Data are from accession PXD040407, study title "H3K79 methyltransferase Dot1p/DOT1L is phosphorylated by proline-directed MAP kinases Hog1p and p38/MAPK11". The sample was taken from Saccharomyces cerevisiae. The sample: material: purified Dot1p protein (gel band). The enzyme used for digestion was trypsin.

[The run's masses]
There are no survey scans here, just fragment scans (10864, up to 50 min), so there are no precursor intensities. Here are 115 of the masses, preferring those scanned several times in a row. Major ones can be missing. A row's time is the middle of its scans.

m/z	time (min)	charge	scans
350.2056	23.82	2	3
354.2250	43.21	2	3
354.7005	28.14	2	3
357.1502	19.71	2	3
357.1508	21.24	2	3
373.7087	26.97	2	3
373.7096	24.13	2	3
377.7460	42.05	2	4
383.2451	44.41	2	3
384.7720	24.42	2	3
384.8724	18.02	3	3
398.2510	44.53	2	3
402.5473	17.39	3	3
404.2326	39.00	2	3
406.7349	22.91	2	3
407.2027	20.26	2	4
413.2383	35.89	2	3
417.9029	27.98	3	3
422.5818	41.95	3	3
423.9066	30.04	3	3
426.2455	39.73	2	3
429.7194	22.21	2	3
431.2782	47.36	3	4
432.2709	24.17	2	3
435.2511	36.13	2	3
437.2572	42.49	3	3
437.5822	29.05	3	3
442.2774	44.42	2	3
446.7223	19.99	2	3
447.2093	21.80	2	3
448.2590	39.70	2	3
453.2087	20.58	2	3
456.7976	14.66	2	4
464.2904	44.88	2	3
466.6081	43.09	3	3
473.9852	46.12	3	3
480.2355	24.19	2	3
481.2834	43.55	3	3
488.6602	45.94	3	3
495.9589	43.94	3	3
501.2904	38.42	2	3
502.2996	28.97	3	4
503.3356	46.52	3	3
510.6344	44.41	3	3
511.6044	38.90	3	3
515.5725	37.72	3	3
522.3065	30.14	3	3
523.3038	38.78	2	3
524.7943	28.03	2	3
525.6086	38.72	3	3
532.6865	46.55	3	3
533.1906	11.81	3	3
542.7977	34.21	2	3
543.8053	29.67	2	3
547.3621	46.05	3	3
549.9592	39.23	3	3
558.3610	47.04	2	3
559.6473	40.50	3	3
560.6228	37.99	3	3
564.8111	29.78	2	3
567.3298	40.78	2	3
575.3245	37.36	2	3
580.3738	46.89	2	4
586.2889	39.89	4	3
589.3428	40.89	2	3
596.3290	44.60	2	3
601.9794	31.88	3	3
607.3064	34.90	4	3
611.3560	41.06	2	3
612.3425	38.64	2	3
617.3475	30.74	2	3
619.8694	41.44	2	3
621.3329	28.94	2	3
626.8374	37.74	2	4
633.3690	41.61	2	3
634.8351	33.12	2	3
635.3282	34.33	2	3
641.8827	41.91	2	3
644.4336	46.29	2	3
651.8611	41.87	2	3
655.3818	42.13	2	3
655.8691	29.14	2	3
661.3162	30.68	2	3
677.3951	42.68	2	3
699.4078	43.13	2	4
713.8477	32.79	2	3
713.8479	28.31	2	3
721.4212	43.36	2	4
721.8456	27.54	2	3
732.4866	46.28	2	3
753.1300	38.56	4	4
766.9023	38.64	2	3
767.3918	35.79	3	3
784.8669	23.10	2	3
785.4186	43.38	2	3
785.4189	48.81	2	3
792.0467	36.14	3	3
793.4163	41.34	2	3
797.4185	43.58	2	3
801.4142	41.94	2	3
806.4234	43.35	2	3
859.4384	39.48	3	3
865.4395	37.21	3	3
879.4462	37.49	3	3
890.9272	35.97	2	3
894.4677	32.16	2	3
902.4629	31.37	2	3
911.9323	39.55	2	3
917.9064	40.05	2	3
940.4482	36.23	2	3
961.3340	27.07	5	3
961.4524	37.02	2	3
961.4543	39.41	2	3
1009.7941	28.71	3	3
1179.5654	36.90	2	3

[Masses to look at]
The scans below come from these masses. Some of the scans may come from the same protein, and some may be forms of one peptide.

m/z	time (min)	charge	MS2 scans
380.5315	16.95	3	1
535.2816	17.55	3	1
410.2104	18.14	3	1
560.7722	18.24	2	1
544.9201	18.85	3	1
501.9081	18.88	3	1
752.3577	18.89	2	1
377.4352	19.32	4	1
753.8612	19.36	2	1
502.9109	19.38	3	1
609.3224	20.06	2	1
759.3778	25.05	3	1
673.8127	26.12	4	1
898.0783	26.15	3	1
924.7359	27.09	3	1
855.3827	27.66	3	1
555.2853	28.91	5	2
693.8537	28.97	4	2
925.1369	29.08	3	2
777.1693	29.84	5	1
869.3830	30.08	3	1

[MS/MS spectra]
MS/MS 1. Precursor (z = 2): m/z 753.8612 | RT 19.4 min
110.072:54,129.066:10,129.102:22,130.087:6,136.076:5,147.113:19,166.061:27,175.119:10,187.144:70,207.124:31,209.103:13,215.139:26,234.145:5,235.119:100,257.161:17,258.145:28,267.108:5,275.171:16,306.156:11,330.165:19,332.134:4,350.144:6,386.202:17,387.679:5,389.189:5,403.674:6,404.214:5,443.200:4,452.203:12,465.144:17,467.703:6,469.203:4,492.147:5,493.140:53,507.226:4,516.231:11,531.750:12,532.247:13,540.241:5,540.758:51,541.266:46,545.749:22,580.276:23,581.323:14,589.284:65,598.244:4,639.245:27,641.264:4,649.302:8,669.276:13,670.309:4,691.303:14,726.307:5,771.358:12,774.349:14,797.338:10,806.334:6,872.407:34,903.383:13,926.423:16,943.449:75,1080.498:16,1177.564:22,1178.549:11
Call: TLDPHATTEHEQK
Estimated confidence: 99%
Matched peaks: 147.113: y1, 275.171: y2, 404.214: y3, 541.266: y4, 670.309: y5, 771.358: y6, 872.407: y7, 943.449: y8, 1080.498: y9, 540.758: y9++, 1177.564: y10, 589.284: y10++, 215.139: b2, 330.165: b3, 129.102: y1-H2O, 130.087: y1-NH3, 257.161: y2-H2O, 258.145: y2-NH3, 386.202: y3-H2O, 926.423: y8-NH3, 531.750: y9-H2O++, 532.247: y9-NH3++, 580.276: y10-H2O++, 187.144: a2, 207.124: int PH-CO, 209.103: int HA, 235.119: int PH, 267.108: int EH, 306.156: int PHA, 350.144: int DPH, 469.203: int TTEH, 110.072: immonium H

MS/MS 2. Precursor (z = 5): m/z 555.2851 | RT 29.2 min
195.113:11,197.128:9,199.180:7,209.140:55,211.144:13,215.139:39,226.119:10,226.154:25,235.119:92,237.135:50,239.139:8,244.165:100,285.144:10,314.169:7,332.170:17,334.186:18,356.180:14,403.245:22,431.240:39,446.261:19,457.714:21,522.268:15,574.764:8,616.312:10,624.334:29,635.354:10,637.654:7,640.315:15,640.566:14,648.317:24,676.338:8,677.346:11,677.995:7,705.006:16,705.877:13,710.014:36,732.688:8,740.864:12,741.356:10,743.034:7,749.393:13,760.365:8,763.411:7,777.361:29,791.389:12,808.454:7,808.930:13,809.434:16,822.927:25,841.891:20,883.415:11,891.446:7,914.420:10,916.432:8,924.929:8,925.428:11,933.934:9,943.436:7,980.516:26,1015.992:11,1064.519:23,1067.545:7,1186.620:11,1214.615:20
Call: TLPPHVPSLTNRPVDSFHESDTTPK
Estimated confidence: 90%
Matched peaks: 244.165: y2, 446.261: y4, 648.317: y6, 777.361: y7, 914.420: y8, 457.714: y8++, 574.764: y10++, 1015.992: y18++, 1064.519: y19++, 710.014: y19+++, 743.034: y20+++, 215.139: b2, 226.154: y2-H2O, 197.128: b2-H2O, 332.170: int PPH, 334.186: int PHV, 431.240: int PPHV

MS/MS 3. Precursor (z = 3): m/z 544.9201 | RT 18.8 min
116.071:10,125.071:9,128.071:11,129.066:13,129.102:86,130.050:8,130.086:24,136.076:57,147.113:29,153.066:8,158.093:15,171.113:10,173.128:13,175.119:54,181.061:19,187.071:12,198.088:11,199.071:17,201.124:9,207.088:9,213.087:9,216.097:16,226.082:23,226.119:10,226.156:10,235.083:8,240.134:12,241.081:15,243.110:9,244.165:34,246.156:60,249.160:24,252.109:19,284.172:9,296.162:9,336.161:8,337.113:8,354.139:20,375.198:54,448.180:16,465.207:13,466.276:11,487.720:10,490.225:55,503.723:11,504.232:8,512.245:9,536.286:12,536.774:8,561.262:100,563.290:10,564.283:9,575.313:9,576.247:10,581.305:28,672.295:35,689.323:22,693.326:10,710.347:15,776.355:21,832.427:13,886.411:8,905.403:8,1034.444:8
Call: ENQKVEESQADEAR
Estimated confidence: 99%
Matched peaks: 175.119: y1, 246.156: y2, 375.198: y3, 490.225: y4, 561.262: y5, 689.323: y6, 776.355: y7, 905.403: y8, 1034.444: y9, 158.093: y1-NH3, 672.295: y6-NH3, 336.161: y6-H2O++, 226.082: b2-H2O, 354.139: b3-H2O, 581.305: b5-H2O, 710.347: b6-H2O, 216.097: a2, 187.071: int AD, 243.110: int NQ

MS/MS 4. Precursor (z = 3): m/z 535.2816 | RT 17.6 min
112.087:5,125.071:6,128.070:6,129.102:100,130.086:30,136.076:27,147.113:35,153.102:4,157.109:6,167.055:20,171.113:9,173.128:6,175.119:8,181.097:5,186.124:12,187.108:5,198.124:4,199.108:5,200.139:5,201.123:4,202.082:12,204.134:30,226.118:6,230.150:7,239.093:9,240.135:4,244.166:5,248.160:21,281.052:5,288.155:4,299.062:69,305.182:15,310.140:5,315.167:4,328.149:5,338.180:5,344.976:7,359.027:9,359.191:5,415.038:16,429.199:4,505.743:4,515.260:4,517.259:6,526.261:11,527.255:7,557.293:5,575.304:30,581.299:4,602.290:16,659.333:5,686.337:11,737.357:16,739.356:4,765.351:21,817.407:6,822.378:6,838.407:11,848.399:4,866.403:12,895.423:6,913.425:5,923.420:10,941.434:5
Call: KSNLSEKNQPTETK
Estimated confidence: 90%
Matched peaks: 147.113: y1, 248.160: y2, 575.304: y5, 288.155: y5++, 817.407: y7, 581.299: y10++, 659.333: b6, 515.260: b9++, 129.102: y1-H2O, 130.086: y1-NH3, 230.150: y2-H2O, 359.191: y3-H2O, 557.293: y5-H2O, 686.337: y6-NH3, 198.124: b2-H2O, 199.108: b2-NH3, 310.140: int PTE-H2O, 315.167: int SNL, 328.149: int PTE, 429.199: int PTET

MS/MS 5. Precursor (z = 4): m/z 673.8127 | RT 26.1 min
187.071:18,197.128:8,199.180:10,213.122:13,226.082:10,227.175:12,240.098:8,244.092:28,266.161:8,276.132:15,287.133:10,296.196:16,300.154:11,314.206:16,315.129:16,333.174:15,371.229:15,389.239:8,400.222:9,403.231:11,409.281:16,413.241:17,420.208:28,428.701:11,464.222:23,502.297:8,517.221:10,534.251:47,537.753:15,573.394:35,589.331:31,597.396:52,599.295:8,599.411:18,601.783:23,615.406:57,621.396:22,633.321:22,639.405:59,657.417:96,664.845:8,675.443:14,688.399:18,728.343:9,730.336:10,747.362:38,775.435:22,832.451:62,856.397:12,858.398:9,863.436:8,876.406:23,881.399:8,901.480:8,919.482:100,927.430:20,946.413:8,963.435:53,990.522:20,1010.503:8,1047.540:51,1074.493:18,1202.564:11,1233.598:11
Call: KHSM[Oxidation]VEQAFQIGNNESENVNSGEK
Estimated confidence: 99%
Matched peaks: 333.174: y3, 420.208: y4, 534.251: y5, 633.321: y6, 747.362: y7, 876.406: y8, 963.435: y9, 266.161: b2, 599.295: b5, 300.154: b5++, 728.343: b6, 856.397: b7, 428.701: b7++, 927.430: b8, 464.222: b8++, 1074.493: b9, 537.753: b9++, 1202.564: b10, 601.783: b10++, 517.221: y5-NH3, 730.336: y7-NH3, 858.398: y8-H2O, 946.413: y9-NH3, 863.436: b8-CH4SO, 1010.503: b9-CH4SO

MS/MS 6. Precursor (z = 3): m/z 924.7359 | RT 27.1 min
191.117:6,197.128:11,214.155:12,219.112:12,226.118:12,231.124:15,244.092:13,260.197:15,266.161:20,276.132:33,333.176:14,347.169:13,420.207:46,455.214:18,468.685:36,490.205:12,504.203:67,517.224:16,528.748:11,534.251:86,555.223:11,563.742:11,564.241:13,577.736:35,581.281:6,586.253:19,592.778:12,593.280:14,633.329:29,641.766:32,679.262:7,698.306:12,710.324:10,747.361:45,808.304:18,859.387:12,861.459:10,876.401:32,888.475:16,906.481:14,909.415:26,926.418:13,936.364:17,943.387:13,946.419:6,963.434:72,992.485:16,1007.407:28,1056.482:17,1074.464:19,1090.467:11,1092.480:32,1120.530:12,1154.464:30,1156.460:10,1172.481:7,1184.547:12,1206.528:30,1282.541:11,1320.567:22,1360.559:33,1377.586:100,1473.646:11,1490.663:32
Against scan 5, the neutral mass is about 79.96 Da heavier. The peaks in common include scan 5's b2, y3, y4, y5, y7, y8 and y9. Shifted by that mass, divided by the ion's charge: that scan's b5 to 679.262, b6 to 808.304, b7 to 936.364, b7++ to 468.685, b8 to 1007.407.
Call: KHS[Phospho]M[Oxidation]VEQAFQIGNNESENVNSGEK
Estimated confidence: 70%
Matched peaks: 333.176: y3, 420.207: y4, 534.251: y5, 747.361: y7, 876.401: y8, 963.434: y9, 1092.480: y10, 1206.528: y11, 1320.567: y12, 1377.586: y13, 1490.663: y14, 266.161: b2, 679.262: b5, 808.304: b6, 936.364: b7, 468.685: b7++, 1007.407: b8, 504.203: b8++, 1154.464: b9, 577.736: b9++, 641.766: b10++, 698.306: b11++, 517.224: y5-NH3, 946.419: y9-NH3, 1074.464: y10-H2O, 1360.559: y13-NH3, 1473.646: y14-NH3, 581.281: b5-H3PO4, 710.324: b6-H3PO4, 909.415: b8-H3PO4, 455.214: b8-H3PO4++, 1056.482: b9-H3PO4, 1090.467: b9-CH4SO, 528.748: b9-H3PO4++, 1184.547: b10-H3PO4, 592.778: b10-H3PO4++, 191.117: int AF-CO, 219.112: int AF, 244.092: int NE, 276.132: int FQ, 347.169: int QAF, 593.280: b10-H3PO4++ 13C

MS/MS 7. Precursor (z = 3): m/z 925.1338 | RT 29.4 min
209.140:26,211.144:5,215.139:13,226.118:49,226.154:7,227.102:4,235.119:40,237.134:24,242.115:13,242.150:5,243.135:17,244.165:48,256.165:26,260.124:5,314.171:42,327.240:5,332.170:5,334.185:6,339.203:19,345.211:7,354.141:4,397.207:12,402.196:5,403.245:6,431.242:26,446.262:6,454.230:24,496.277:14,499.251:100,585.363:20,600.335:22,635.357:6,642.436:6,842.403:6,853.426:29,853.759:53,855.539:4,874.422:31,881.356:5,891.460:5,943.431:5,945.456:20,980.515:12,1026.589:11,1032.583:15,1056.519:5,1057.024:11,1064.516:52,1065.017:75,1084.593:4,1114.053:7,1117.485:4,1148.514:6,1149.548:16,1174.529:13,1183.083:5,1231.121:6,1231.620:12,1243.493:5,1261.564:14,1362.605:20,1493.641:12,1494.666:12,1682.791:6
Call: TLPPHVPSLTNRPVDSFHESDTTPK as its M+1 isotope
Estimated confidence: 85%
Matched peaks: 244.165: y2, 345.211: y3, 446.262: y4, 1148.514: y10, 1362.605: y12, 1064.516: y19++, 1114.053: y20++, 1231.121: y22++, 853.426: y23+++, 215.139: b2, 226.154: y2-H2O, 853.759: y23+++ 13C, 1065.017: y19++ 13C, 1231.620: y22++ 13C

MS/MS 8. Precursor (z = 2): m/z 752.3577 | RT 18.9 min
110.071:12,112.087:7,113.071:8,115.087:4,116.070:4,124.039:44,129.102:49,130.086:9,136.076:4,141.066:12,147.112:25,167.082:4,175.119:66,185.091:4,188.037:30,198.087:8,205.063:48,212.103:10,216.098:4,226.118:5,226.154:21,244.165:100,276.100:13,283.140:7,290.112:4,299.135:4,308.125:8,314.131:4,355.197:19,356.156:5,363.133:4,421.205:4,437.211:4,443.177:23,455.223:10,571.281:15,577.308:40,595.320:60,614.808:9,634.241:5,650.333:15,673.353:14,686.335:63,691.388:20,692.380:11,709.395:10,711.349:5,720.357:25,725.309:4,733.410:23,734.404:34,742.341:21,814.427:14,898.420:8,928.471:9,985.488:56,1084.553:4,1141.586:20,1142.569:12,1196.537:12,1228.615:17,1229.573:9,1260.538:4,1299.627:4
Call: GM[Oxidation]ASGVGNKPSEEPK
Estimated confidence: 99%
Matched peaks: 147.112: y1, 244.165: y2, 686.335: y6, 814.427: y7, 928.471: y8, 985.488: y9, 1084.553: y10, 1141.586: y11, 1228.615: y12, 614.808: y12++, 650.333: y13++, 205.063: b2, 276.100: b3, 363.133: b4, 1260.538: b13, 129.102: y1-H2O, 130.086: y1-NH3, 226.154: y2-H2O, 355.197: y3-H2O, 141.066: b2-CH4SO, 212.103: b3-CH4SO, 299.135: b4-CH4SO, 356.156: b5-CH4SO, 455.223: b6-CH4SO, 720.357: precursor-CH4SO++, 167.082: int PS-H2O, 185.091: int PS, 198.087: int ASG-H2O, 216.098: int ASG, 314.131: int PSE, 443.177: int PSEE

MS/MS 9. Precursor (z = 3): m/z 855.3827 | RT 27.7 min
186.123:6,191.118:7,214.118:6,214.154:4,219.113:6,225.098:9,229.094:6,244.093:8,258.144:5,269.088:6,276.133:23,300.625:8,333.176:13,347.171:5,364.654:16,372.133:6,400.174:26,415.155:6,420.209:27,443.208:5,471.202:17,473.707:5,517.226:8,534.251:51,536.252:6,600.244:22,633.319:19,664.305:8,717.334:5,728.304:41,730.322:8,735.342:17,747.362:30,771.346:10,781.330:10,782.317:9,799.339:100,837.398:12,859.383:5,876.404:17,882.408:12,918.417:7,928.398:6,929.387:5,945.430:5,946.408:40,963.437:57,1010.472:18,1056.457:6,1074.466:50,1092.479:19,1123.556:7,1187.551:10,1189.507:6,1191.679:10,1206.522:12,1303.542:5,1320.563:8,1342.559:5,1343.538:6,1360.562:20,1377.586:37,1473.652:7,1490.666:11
Relative to scan 5, the neutral mass is about 128.10 Da lighter. Shared peaks include scan 5's y3, y4, y5, y6, y7, y8 and y9. Moved by the same mass, divided by the ion's charge: that scan's b5 to 471.202 (b4 here), b6 to 600.244 (b5 here), b7 to 728.304 (b6 here), b7++ to 364.654 (b6++ here), b8 to 799.339 (b7 here).
Call: HSM[Oxidation]VEQAFQIGNNESENVNSGEK
Estimated confidence: 99%
Matched peaks: 333.176: y3, 420.209: y4, 534.251: y5, 633.319: y6, 747.362: y7, 876.404: y8, 963.437: y9, 1092.479: y10, 1206.522: y11, 1320.563: y12, 1377.586: y13, 1490.666: y14, 225.098: b2, 372.133: b3, 471.202: b4, 600.244: b5, 300.625: b5++, 728.304: b6, 364.654: b6++, 799.339: b7, 400.174: b7++, 946.408: b8, 473.707: b8++, 1074.466: b9, 1187.551: b10, 258.144: y2-H2O, 517.226: y5-NH3, 859.383: y8-NH3, 945.430: y9-H2O, 1303.542: y12-NH3, 1360.562: y13-NH3, 1473.652: y14-NH3, 664.305: b6-CH4SO, 735.342: b7-CH4SO, 781.330: b7-H2O, 782.317: b7-NH3, 882.408: b8-CH4SO, 928.398: b8-H2O, 929.387: b8-NH3, 1010.472: b9-CH4SO, 1056.457: b9-H2O, 1123.556: b10-CH4SO, 443.208: a4, 771.346: a7, 918.417: a8, 186.123: int NV-CO, 191.118: int AF-CO, 214.118: int NV, 219.113: int AF, 229.094: int NN, 244.093: int NE, 276.133: int FQ, 347.171: int QAF, 415.155: int GNNE

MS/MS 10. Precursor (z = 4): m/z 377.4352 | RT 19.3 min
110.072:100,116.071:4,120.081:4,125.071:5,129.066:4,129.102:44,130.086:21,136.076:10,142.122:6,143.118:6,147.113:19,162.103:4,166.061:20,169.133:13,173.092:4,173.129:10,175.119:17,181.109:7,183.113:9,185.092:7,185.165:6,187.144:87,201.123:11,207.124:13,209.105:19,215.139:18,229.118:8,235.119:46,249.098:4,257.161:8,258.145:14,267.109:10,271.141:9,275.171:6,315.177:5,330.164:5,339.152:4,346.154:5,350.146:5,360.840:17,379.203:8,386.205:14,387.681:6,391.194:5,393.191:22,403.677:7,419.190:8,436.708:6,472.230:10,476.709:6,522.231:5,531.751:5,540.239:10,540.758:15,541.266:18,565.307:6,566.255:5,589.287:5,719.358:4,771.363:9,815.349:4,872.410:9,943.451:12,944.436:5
Same neutral mass as scan 1, at another charge and at about the same time. Recurring here: scan 1's b3, y1, y2, y6, y7, y8, y9++ and y10++.
Call: TLDPHATTEHEQK
Estimated confidence: 99%
Matched peaks: 147.113: y1, 275.171: y2, 271.141: y4++, 771.363: y6, 872.410: y7, 436.708: y7++, 943.451: y8, 472.230: y8++, 540.758: y9++, 360.840: y9+++, 589.287: y10++, 393.191: y10+++, 215.139: b2, 330.164: b3, 129.102: y1-H2O, 130.086: y1-NH3, 257.161: y2-H2O, 258.145: y2-NH3, 386.205: y3-H2O, 531.751: y9-H2O++, 187.144: a2, 173.092: int AT, 181.109: int HA-CO, 201.123: int LD-CO, 207.124: int PH-CO, 209.105: int HA, 229.118: int LD, 235.119: int PH, 249.098: int EH-H2O, 267.109: int EH, 350.146: int DPH, 110.072: immonium H

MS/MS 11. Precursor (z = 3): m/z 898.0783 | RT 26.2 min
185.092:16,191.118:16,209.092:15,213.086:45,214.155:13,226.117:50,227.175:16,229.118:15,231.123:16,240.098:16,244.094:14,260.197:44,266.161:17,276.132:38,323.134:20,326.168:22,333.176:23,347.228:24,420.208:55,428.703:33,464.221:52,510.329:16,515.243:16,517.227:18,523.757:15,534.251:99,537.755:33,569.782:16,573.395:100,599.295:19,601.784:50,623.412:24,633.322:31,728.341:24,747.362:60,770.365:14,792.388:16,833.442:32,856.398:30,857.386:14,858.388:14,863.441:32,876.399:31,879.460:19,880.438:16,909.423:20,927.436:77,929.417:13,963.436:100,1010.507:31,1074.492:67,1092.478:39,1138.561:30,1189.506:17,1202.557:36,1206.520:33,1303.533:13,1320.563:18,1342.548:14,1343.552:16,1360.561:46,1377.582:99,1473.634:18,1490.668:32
Same neutral mass as scan 5, in a different charge state and at about the same time. The peaks in common include that scan's b10++, y3, y4, y5, y6, y7, y8 and y9.
Call: KHSM[Oxidation]VEQAFQIGNNESENVNSGEK
Estimated confidence: 99%
Matched peaks: 333.176: y3, 420.208: y4, 534.251: y5, 633.322: y6, 747.362: y7, 876.399: y8, 963.436: y9, 1092.478: y10, 1206.520: y11, 1320.563: y12, 1377.582: y13, 1490.668: y14, 266.161: b2, 599.295: b5, 728.341: b6, 856.398: b7, 428.703: b7++, 927.436: b8, 464.221: b8++, 1074.492: b9, 537.755: b9++, 1202.557: b10, 601.784: b10++, 517.227: y5-NH3, 858.388: y8-H2O, 1303.533: y12-NH3, 1360.561: y13-NH3, 1473.634: y14-NH3, 863.441: b8-CH4SO, 909.423: b8-H2O, 1010.507: b9-CH4SO, 1138.561: b10-CH4SO, 229.118: int VE, 244.094: int NE, 276.132: int FQ

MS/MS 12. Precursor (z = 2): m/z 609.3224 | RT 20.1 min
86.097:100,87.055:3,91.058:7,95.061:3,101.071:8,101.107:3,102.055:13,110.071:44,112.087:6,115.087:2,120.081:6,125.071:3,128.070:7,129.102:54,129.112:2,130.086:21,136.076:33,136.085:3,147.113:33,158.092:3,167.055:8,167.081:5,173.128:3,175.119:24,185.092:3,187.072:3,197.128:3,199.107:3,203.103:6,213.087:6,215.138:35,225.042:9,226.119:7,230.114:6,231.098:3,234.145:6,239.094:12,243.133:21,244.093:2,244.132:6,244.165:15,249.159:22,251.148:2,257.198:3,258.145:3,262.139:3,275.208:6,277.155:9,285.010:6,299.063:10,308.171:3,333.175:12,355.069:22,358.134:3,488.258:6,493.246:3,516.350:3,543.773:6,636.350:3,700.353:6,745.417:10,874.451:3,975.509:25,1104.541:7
Call: IETENDQLKK
Estimated confidence: 99%
Matched peaks: 147.113: y1, 275.208: y2, 516.350: y4, 745.417: y6, 874.451: y7, 975.509: y8, 488.258: y8++, 1104.541: y9, 243.133: b2, 129.102: y1-H2O, 130.086: y1-NH3, 257.198: y2-H2O, 543.773: y9-H2O++, 215.138: a2, 358.134: int NDQ, 86.097: immonium L/I, 87.055: immonium N, 101.071: immonium Q, 101.107: immonium K, 102.055: immonium E

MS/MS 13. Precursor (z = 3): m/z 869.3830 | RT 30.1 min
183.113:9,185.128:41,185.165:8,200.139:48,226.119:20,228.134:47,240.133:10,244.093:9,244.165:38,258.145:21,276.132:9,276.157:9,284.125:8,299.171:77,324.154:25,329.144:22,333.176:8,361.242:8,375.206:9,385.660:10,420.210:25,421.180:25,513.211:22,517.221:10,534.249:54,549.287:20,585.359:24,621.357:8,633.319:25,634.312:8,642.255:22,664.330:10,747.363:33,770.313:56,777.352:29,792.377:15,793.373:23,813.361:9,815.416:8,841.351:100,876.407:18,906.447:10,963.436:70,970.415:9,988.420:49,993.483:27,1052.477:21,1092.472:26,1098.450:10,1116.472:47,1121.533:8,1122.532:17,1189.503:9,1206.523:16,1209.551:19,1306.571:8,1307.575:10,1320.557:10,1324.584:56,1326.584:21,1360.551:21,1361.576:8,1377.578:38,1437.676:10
Compared with scan 9, this peptide measures about 42.00 Da heavier. The peaks in common include scan 9's y6, y7, y8, y9, y10, y11, y12 and y13. Shifted by that mass, divided by the ion's charge: that scan's b4 to 513.211, b5 to 642.255, b6 to 770.313, b6++ to 385.660, b7 to 841.351.
Call: [Acetyl]-HSM[Oxidation]VEQAFQIGNNESENVNSGEK
Estimated confidence: 55%
Matched peaks: 276.157: y2, 333.176: y3, 420.210: y4, 534.249: y5, 633.319: y6, 747.363: y7, 876.407: y8, 963.436: y9, 1092.472: y10, 1206.523: y11, 1320.557: y12, 1377.578: y13, 513.211: b4, 642.255: b5, 770.313: b6, 385.660: b6++, 841.351: b7, 421.180: b7++, 988.420: b8, 1116.472: b9, 258.145: y2-H2O, 517.221: y5-NH3, 1189.503: y11-NH3, 1360.551: y13-NH3, 777.352: b7-CH4SO, 970.415: b8-H2O, 1052.477: b9-CH4SO, 1098.450: b9-H2O, 813.361: b14-H2O++, 244.093: int NE, 276.132: int FQ, 299.171: int QIG, 329.144: int EQA

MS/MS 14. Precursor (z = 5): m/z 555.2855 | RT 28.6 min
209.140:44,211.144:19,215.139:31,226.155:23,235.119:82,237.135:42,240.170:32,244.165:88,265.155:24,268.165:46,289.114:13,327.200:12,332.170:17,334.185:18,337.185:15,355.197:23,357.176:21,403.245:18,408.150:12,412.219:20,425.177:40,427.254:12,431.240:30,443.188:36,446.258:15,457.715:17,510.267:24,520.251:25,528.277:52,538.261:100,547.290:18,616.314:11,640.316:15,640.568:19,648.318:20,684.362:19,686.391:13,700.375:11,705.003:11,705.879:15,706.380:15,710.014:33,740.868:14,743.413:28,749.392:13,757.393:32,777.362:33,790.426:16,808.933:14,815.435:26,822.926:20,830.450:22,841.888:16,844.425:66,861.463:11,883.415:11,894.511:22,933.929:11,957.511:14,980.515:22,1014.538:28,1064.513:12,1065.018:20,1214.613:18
Same precursor as scan 2. Recurring here: scan 2's b2, y2, y4, y6, y7, y8++, y19++ and y19+++.
Call: TLPPHVPSLTNRPVDSFHESDTTPK
Estimated confidence: 90%
Matched peaks: 244.165: y2, 446.258: y4, 648.318: y6, 777.362: y7, 457.715: y8++, 1064.513: y19++, 710.014: y19+++, 215.139: b2, 226.155: y2-H2O, 327.200: y3-H2O, 1065.018: y19++ 13C

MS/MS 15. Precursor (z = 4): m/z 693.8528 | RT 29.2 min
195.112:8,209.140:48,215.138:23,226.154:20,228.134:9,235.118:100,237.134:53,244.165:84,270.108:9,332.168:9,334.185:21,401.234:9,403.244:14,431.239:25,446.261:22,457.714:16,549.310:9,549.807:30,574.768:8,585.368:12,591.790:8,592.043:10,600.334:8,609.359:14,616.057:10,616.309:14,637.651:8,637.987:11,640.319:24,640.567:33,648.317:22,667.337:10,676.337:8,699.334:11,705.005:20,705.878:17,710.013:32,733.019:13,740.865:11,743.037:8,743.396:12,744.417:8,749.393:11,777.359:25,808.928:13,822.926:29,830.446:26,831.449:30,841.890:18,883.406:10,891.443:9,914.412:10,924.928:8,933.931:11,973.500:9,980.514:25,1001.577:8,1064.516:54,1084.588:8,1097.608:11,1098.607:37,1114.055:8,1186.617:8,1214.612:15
The same neutral mass as scan 2, at another charge and at about the same time. Recurring here: scan 2's y6, y7, y8, y8++, y10++, y19++, y19+++ and y20+++.
Call: TLPPHVPSLTNRPVDSFHESDTTPK
Estimated confidence: 90%
Matched peaks: 244.165: y2, 446.261: y4, 648.317: y6, 777.359: y7, 914.412: y8, 457.714: y8++, 574.768: y10++, 1064.516: y19++, 710.013: y19+++, 1114.055: y20++, 743.037: y20+++, 616.057: y22++++, 640.319: y23++++, 215.138: b2, 226.154: y2-H2O, 332.168: int PPH, 334.185: int PHV, 431.239: int PPHV, 616.309: y22++++ 13C, 640.567: y23++++ 13C

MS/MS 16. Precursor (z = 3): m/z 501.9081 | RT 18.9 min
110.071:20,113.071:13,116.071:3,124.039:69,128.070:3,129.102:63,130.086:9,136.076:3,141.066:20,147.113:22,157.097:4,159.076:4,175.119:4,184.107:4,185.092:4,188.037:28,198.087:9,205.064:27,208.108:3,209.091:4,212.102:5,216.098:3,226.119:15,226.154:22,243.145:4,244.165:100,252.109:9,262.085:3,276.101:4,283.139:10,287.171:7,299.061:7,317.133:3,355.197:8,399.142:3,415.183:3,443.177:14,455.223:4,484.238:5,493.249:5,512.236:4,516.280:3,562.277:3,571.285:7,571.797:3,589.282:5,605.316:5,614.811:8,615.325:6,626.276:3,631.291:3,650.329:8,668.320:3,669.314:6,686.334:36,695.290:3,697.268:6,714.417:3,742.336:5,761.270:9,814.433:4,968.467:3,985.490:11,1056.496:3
Same neutral mass as scan 8, at another charge and at about the same time. Recurring here: that scan's b3, y1, y2, y6, y7, y9, y12++ and y13++.
Call: GM[Oxidation]ASGVGNKPSEEPK
Estimated confidence: 99%
Matched peaks: 147.113: y1, 244.165: y2, 589.282: y5, 686.334: y6, 814.433: y7, 985.490: y9, 493.249: y9++, 614.811: y12++, 650.329: y13++, 205.064: b2, 276.101: b3, 129.102: y1-H2O, 130.086: y1-NH3, 226.154: y2-H2O, 355.197: y3-H2O, 484.238: y4-H2O, 668.320: y6-H2O, 669.314: y6-NH3, 968.467: y9-NH3, 141.066: b2-CH4SO, 212.102: b3-CH4SO, 455.223: b6-CH4SO, 198.087: int ASG-H2O, 216.098: int ASG, 443.177: int PSEE

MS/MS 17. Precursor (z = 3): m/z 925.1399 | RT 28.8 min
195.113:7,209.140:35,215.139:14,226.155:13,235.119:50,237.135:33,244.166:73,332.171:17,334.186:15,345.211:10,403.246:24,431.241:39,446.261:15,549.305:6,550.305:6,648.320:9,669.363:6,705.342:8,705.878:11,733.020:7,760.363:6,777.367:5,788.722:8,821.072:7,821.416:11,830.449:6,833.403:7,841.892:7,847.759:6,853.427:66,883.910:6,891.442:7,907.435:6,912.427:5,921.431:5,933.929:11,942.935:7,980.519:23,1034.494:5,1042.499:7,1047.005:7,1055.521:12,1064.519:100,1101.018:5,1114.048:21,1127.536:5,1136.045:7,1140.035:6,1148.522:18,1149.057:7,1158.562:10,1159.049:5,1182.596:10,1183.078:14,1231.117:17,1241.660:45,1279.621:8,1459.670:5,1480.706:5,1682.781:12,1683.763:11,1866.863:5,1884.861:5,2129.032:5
Call: TLPPHVPSLTNRPVDSFHESDTTPK as its M+1 isotope
Estimated confidence: 99%
Matched peaks: 244.166: y2, 345.211: y3, 446.261: y4, 648.320: y6, 777.367: y7, 1148.522: y10, 1459.670: y13, 1064.519: y19++, 1114.048: y20++, 1231.117: y22++, 821.072: y22+++, 853.427: y23+++, 215.139: b2, 226.155: y2-H2O, 1055.521: y19-H2O++, 332.171: int PPH, 334.186: int PHV, 431.241: int PPHV, 669.363: int PSLTNR

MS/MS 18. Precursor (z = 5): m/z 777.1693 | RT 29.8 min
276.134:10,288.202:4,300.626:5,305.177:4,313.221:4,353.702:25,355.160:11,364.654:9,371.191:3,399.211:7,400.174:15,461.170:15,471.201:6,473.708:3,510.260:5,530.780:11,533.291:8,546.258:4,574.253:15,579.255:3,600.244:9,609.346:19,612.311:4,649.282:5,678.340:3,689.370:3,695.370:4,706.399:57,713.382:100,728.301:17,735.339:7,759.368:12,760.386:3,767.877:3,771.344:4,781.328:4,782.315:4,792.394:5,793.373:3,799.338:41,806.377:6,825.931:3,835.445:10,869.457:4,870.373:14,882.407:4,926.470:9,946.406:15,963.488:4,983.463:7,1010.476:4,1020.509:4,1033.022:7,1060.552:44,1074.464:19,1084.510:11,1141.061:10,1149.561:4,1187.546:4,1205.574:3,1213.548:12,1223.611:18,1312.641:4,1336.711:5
Compared with scan 9, this peptide measures about 1317.68 Da heavier. Shared peaks include that scan's b6, b6++, b7, b7++, b8, b8++, b9 and b10.
Call: HSM[Oxidation]VEQAFQIGNNESENVNSGEKIYPQEPPISHR
Estimated confidence: 99%
Matched peaks: 399.211: y3, 609.346: y5, 305.177: y5++, 706.399: y6, 353.702: y6++, 835.445: y7, 1060.552: y9, 530.780: y9++, 1223.611: y10, 612.311: y10++, 1336.711: y11, 825.931: y14++, 926.470: y16++, 1033.022: y18++, 1141.061: y20++, 1205.574: y21++, 471.201: b4, 600.244: b5, 300.626: b5++, 728.301: b6, 364.654: b6++, 799.338: b7, 400.174: b7++, 946.406: b8, 473.708: b8++, 1074.464: b9, 1187.546: b10, 689.370: y6-NH3, 735.339: b7-CH4SO, 781.328: b7-H2O, 782.315: b7-NH3, 882.407: b8-CH4SO, 771.344: a7, 276.134: int FQ, 355.160: int PQE

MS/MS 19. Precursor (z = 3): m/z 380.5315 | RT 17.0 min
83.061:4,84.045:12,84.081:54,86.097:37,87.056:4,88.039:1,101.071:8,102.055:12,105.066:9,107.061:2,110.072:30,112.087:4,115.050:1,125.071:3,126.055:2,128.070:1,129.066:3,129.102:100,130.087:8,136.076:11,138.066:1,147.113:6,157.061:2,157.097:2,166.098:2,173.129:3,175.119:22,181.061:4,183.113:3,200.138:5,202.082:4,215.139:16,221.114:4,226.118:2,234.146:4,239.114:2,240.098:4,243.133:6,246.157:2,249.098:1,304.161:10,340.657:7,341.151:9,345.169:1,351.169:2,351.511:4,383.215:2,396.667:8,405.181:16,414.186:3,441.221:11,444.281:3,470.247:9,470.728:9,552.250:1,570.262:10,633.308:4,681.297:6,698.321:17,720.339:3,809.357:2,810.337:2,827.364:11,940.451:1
Call: AKLEQEHER
Estimated confidence: 99%
Matched peaks: 175.119: y1, 304.161: y2, 441.221: y3, 221.114: y3++, 570.262: y4, 698.321: y5, 827.364: y6, 414.186: y6++, 940.451: y7, 470.728: y7++, 200.138: b2, 552.250: y4-H2O, 681.297: y5-NH3, 340.657: y5-H2O++, 341.151: y5-NH3++, 809.357: y6-H2O, 810.337: y6-NH3, 405.181: y6-H2O++, 183.113: b2-NH3, 84.045: immonium E-H2O, 84.081: immonium K-NH3, 86.097: immonium L/I, 101.071: immonium Q, 102.055: immonium E, 110.072: immonium H, 112.087: immonium R-NH3
Another precursor seems to contribute: SQSNSYSHAR [z=3] - 246.157: y2, 383.215: y3, 470.247: y4, 633.308: y5, 720.339: y6

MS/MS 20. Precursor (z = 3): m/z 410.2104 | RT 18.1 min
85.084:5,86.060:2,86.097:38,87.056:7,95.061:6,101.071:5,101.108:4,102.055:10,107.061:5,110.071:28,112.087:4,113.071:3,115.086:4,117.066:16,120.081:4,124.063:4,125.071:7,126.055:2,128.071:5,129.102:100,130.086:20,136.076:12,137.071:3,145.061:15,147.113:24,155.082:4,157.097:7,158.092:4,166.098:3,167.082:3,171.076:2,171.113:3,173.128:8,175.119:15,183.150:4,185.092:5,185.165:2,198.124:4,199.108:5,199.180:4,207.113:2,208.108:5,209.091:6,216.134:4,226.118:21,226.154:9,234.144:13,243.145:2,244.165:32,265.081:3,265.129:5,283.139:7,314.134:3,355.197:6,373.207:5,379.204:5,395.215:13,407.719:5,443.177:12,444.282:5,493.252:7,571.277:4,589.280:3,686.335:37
Against scan 8, this peptide measures about 275.09 Da lighter. Recurring here: that scan's y1, y2 and y6.
Call: SGVGNKPSEEPK
Estimated confidence: 99%
Matched peaks: 147.113: y1, 244.165: y2, 373.207: y3, 589.280: y5, 686.335: y6, 407.719: y7++, 493.252: y9++, 145.061: b2, 129.102: y1-H2O, 130.086: y1-NH3, 226.154: y2-H2O, 355.197: y3-H2O, 571.277: y5-H2O, 226.118: b3-H2O, 283.139: b4-H2O, 117.066: a2, 216.134: a3, 314.134: int PSE, 443.177: int PSEE, 87.056: immonium N, 101.108: immonium K, 102.055: immonium E

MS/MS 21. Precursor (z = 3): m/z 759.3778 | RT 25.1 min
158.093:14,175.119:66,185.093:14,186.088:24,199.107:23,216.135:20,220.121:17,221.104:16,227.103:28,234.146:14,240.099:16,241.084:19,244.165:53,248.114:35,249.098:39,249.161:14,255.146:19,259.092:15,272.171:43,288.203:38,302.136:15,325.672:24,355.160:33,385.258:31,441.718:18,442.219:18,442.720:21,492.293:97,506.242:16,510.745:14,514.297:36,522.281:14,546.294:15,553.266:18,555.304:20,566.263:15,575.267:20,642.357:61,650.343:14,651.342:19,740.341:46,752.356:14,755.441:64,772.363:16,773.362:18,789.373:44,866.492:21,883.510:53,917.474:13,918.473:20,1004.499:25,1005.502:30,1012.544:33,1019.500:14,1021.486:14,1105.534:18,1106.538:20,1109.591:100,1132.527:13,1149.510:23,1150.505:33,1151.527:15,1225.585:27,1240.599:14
Call: QHKEKEEEEPEQLQELPR
Estimated confidence: 99%
Matched peaks: 175.119: y1, 272.171: y2, 385.258: y3, 514.297: y4, 642.357: y5, 755.441: y6, 883.510: y7, 1012.544: y8, 1109.591: y9, 555.304: y9++, 158.093: y1-NH3, 255.146: y2-NH3, 546.294: y9-H2O++, 740.341: y12-NH3++, 248.114: b2-H2O, 249.098: b2-NH3, 506.242: b4-NH3, 510.745: b8-H2O++, 1149.510: b9-H2O, 1150.505: b9-NH3, 575.267: b9-H2O++, 199.107: int EP-CO, 227.103: int EP, 241.084: int EE-H2O, 259.092: int EE, 355.160: int PEQ

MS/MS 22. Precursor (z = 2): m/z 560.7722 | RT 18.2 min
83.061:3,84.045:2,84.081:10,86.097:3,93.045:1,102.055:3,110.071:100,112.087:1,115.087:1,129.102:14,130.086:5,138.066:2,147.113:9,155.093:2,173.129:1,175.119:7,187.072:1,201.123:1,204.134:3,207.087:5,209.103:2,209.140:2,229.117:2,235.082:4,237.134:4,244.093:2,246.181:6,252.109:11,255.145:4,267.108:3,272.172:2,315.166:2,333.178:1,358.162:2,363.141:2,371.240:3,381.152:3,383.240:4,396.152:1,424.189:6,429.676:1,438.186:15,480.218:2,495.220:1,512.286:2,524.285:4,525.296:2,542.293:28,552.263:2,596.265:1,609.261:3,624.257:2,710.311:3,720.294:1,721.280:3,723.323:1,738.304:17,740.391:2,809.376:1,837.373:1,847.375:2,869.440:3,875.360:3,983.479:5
Call: HNEVEEHVK
Estimated confidence: 99%
Matched peaks: 147.113: y1, 246.181: y2, 383.240: y3, 512.286: y4, 740.391: y6, 869.440: y7, 983.479: y8, 252.109: b2, 381.152: b3, 480.218: b4, 609.261: b5, 738.304: b6, 875.360: b7, 438.186: b7++, 129.102: y1-H2O, 130.086: y1-NH3, 235.082: b2-NH3, 363.141: b3-H2O, 720.294: b6-H2O, 721.280: b6-NH3, 429.676: b7-NH3++, 710.311: a6, 552.263: precursor-NH3++, 201.123: int EV-CO, 209.140: int HV-CO, 229.117: int EV, 237.134: int HV, 244.093: int NE, 267.108: int EH, 358.162: int EVE, 396.152: int EEH, 495.220: int VEEH, 84.045: immonium E-H2O, 84.081: immonium K-NH3, 102.055: immonium E, 110.071: immonium H

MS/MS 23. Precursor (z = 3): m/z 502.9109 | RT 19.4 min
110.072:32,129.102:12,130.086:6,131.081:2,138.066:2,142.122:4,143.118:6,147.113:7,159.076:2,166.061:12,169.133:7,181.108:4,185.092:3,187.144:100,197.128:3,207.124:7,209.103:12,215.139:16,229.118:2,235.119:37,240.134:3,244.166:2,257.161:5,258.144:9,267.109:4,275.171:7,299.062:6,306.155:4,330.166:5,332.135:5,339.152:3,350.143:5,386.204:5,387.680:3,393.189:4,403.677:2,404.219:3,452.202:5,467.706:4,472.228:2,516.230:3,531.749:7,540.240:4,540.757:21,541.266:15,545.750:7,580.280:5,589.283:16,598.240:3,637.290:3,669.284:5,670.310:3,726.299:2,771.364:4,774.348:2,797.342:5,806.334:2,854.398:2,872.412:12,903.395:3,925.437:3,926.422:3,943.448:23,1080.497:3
Same neutral mass as scan 10, in a different charge state and at about the same time. The peaks in common include scan 10's y2, y6, y7, y8, y8++, y9++, y10++ and y10+++.
Call: TLDPHATTEHEQK
Estimated confidence: 99%
Matched peaks: 147.113: y1, 275.171: y2, 670.310: y5, 771.364: y6, 872.412: y7, 943.448: y8, 472.228: y8++, 1080.497: y9, 540.757: y9++, 589.283: y10++, 393.189: y10+++, 215.139: b2, 330.166: b3, 129.102: y1-H2O, 130.086: y1-NH3, 257.161: y2-H2O, 258.144: y2-NH3, 386.204: y3-H2O, 854.398: y7-H2O, 925.437: y8-H2O, 926.422: y8-NH3, 531.749: y9-H2O++, 580.280: y10-H2O++, 197.128: b2-H2O, 187.144: a2, 181.108: int HA-CO, 207.124: int PH-CO, 209.103: int HA, 229.118: int LD, 235.119: int PH, 267.109: int EH, 306.155: int PHA, 350.143: int DPH, 637.290: int PHATTE, 110.072: immonium H

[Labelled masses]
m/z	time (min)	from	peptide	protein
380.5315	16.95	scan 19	AKLEQEHER	BBC1
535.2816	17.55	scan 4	KSNLSEKNQPTETK	BBC1
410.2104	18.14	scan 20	SGVGNKPSEEPK	BBC1
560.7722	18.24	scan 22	HNEVEEHVK	BBC1
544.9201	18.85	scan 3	ENQKVEESQADEAR	BBC1
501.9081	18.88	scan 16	GM[Oxidation]ASGVGNKPSEEPK	BBC1
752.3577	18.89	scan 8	GM[Oxidation]ASGVGNKPSEEPK	BBC1
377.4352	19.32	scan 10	TLDPHATTEHEQK	BBC1
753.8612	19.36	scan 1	TLDPHATTEHEQK	BBC1
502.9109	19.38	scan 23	TLDPHATTEHEQK	BBC1
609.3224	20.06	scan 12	IETENDQLKK	BBC1
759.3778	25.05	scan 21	QHKEKEEEEPEQLQELPR	BBC1
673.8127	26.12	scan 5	KHSM[Oxidation]VEQAFQIGNNESENVNSGEK	BBC1
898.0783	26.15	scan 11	KHSM[Oxidation]VEQAFQIGNNESENVNSGEK	BBC1
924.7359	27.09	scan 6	KHS[Phospho]M[Oxidation]VEQAFQIGNNESENVNSGEK (uncertain)	BBC1, if the peptide is right
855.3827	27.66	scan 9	HSM[Oxidation]VEQAFQIGNNESENVNSGEK	BBC1
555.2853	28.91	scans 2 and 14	TLPPHVPSLTNRPVDSFHESDTTPK	BBC1
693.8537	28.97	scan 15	TLPPHVPSLTNRPVDSFHESDTTPK	BBC1
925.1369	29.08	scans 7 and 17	TLPPHVPSLTNRPVDSFHESDTTPK as its M+1 isotope	BBC1
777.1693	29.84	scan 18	HSM[Oxidation]VEQAFQIGNNESENVNSGEKIYPQEPPISHR	BBC1
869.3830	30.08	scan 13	[Acetyl]-HSM[Oxidation]VEQAFQIGNNESENVNSGEK (uncertain)	BBC1, if the peptide is right

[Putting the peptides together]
- Scans 1, 2, 3, 4, 5, 7, 8, 9, 10, 11, 12, 14, 15, 16, 17, 18, 19, 20, 21, 22 and 23: 13 peptides of Myosin tail region-interacting protein MTI1 (BBC1, P47068). These scans cover residues 244-253, 286-294, 367-380, 441-455, 458-475, 493-519, 563-597, 770-778 and 862-886 of its 1157 residues. Scans 6 and 13 may belong here too.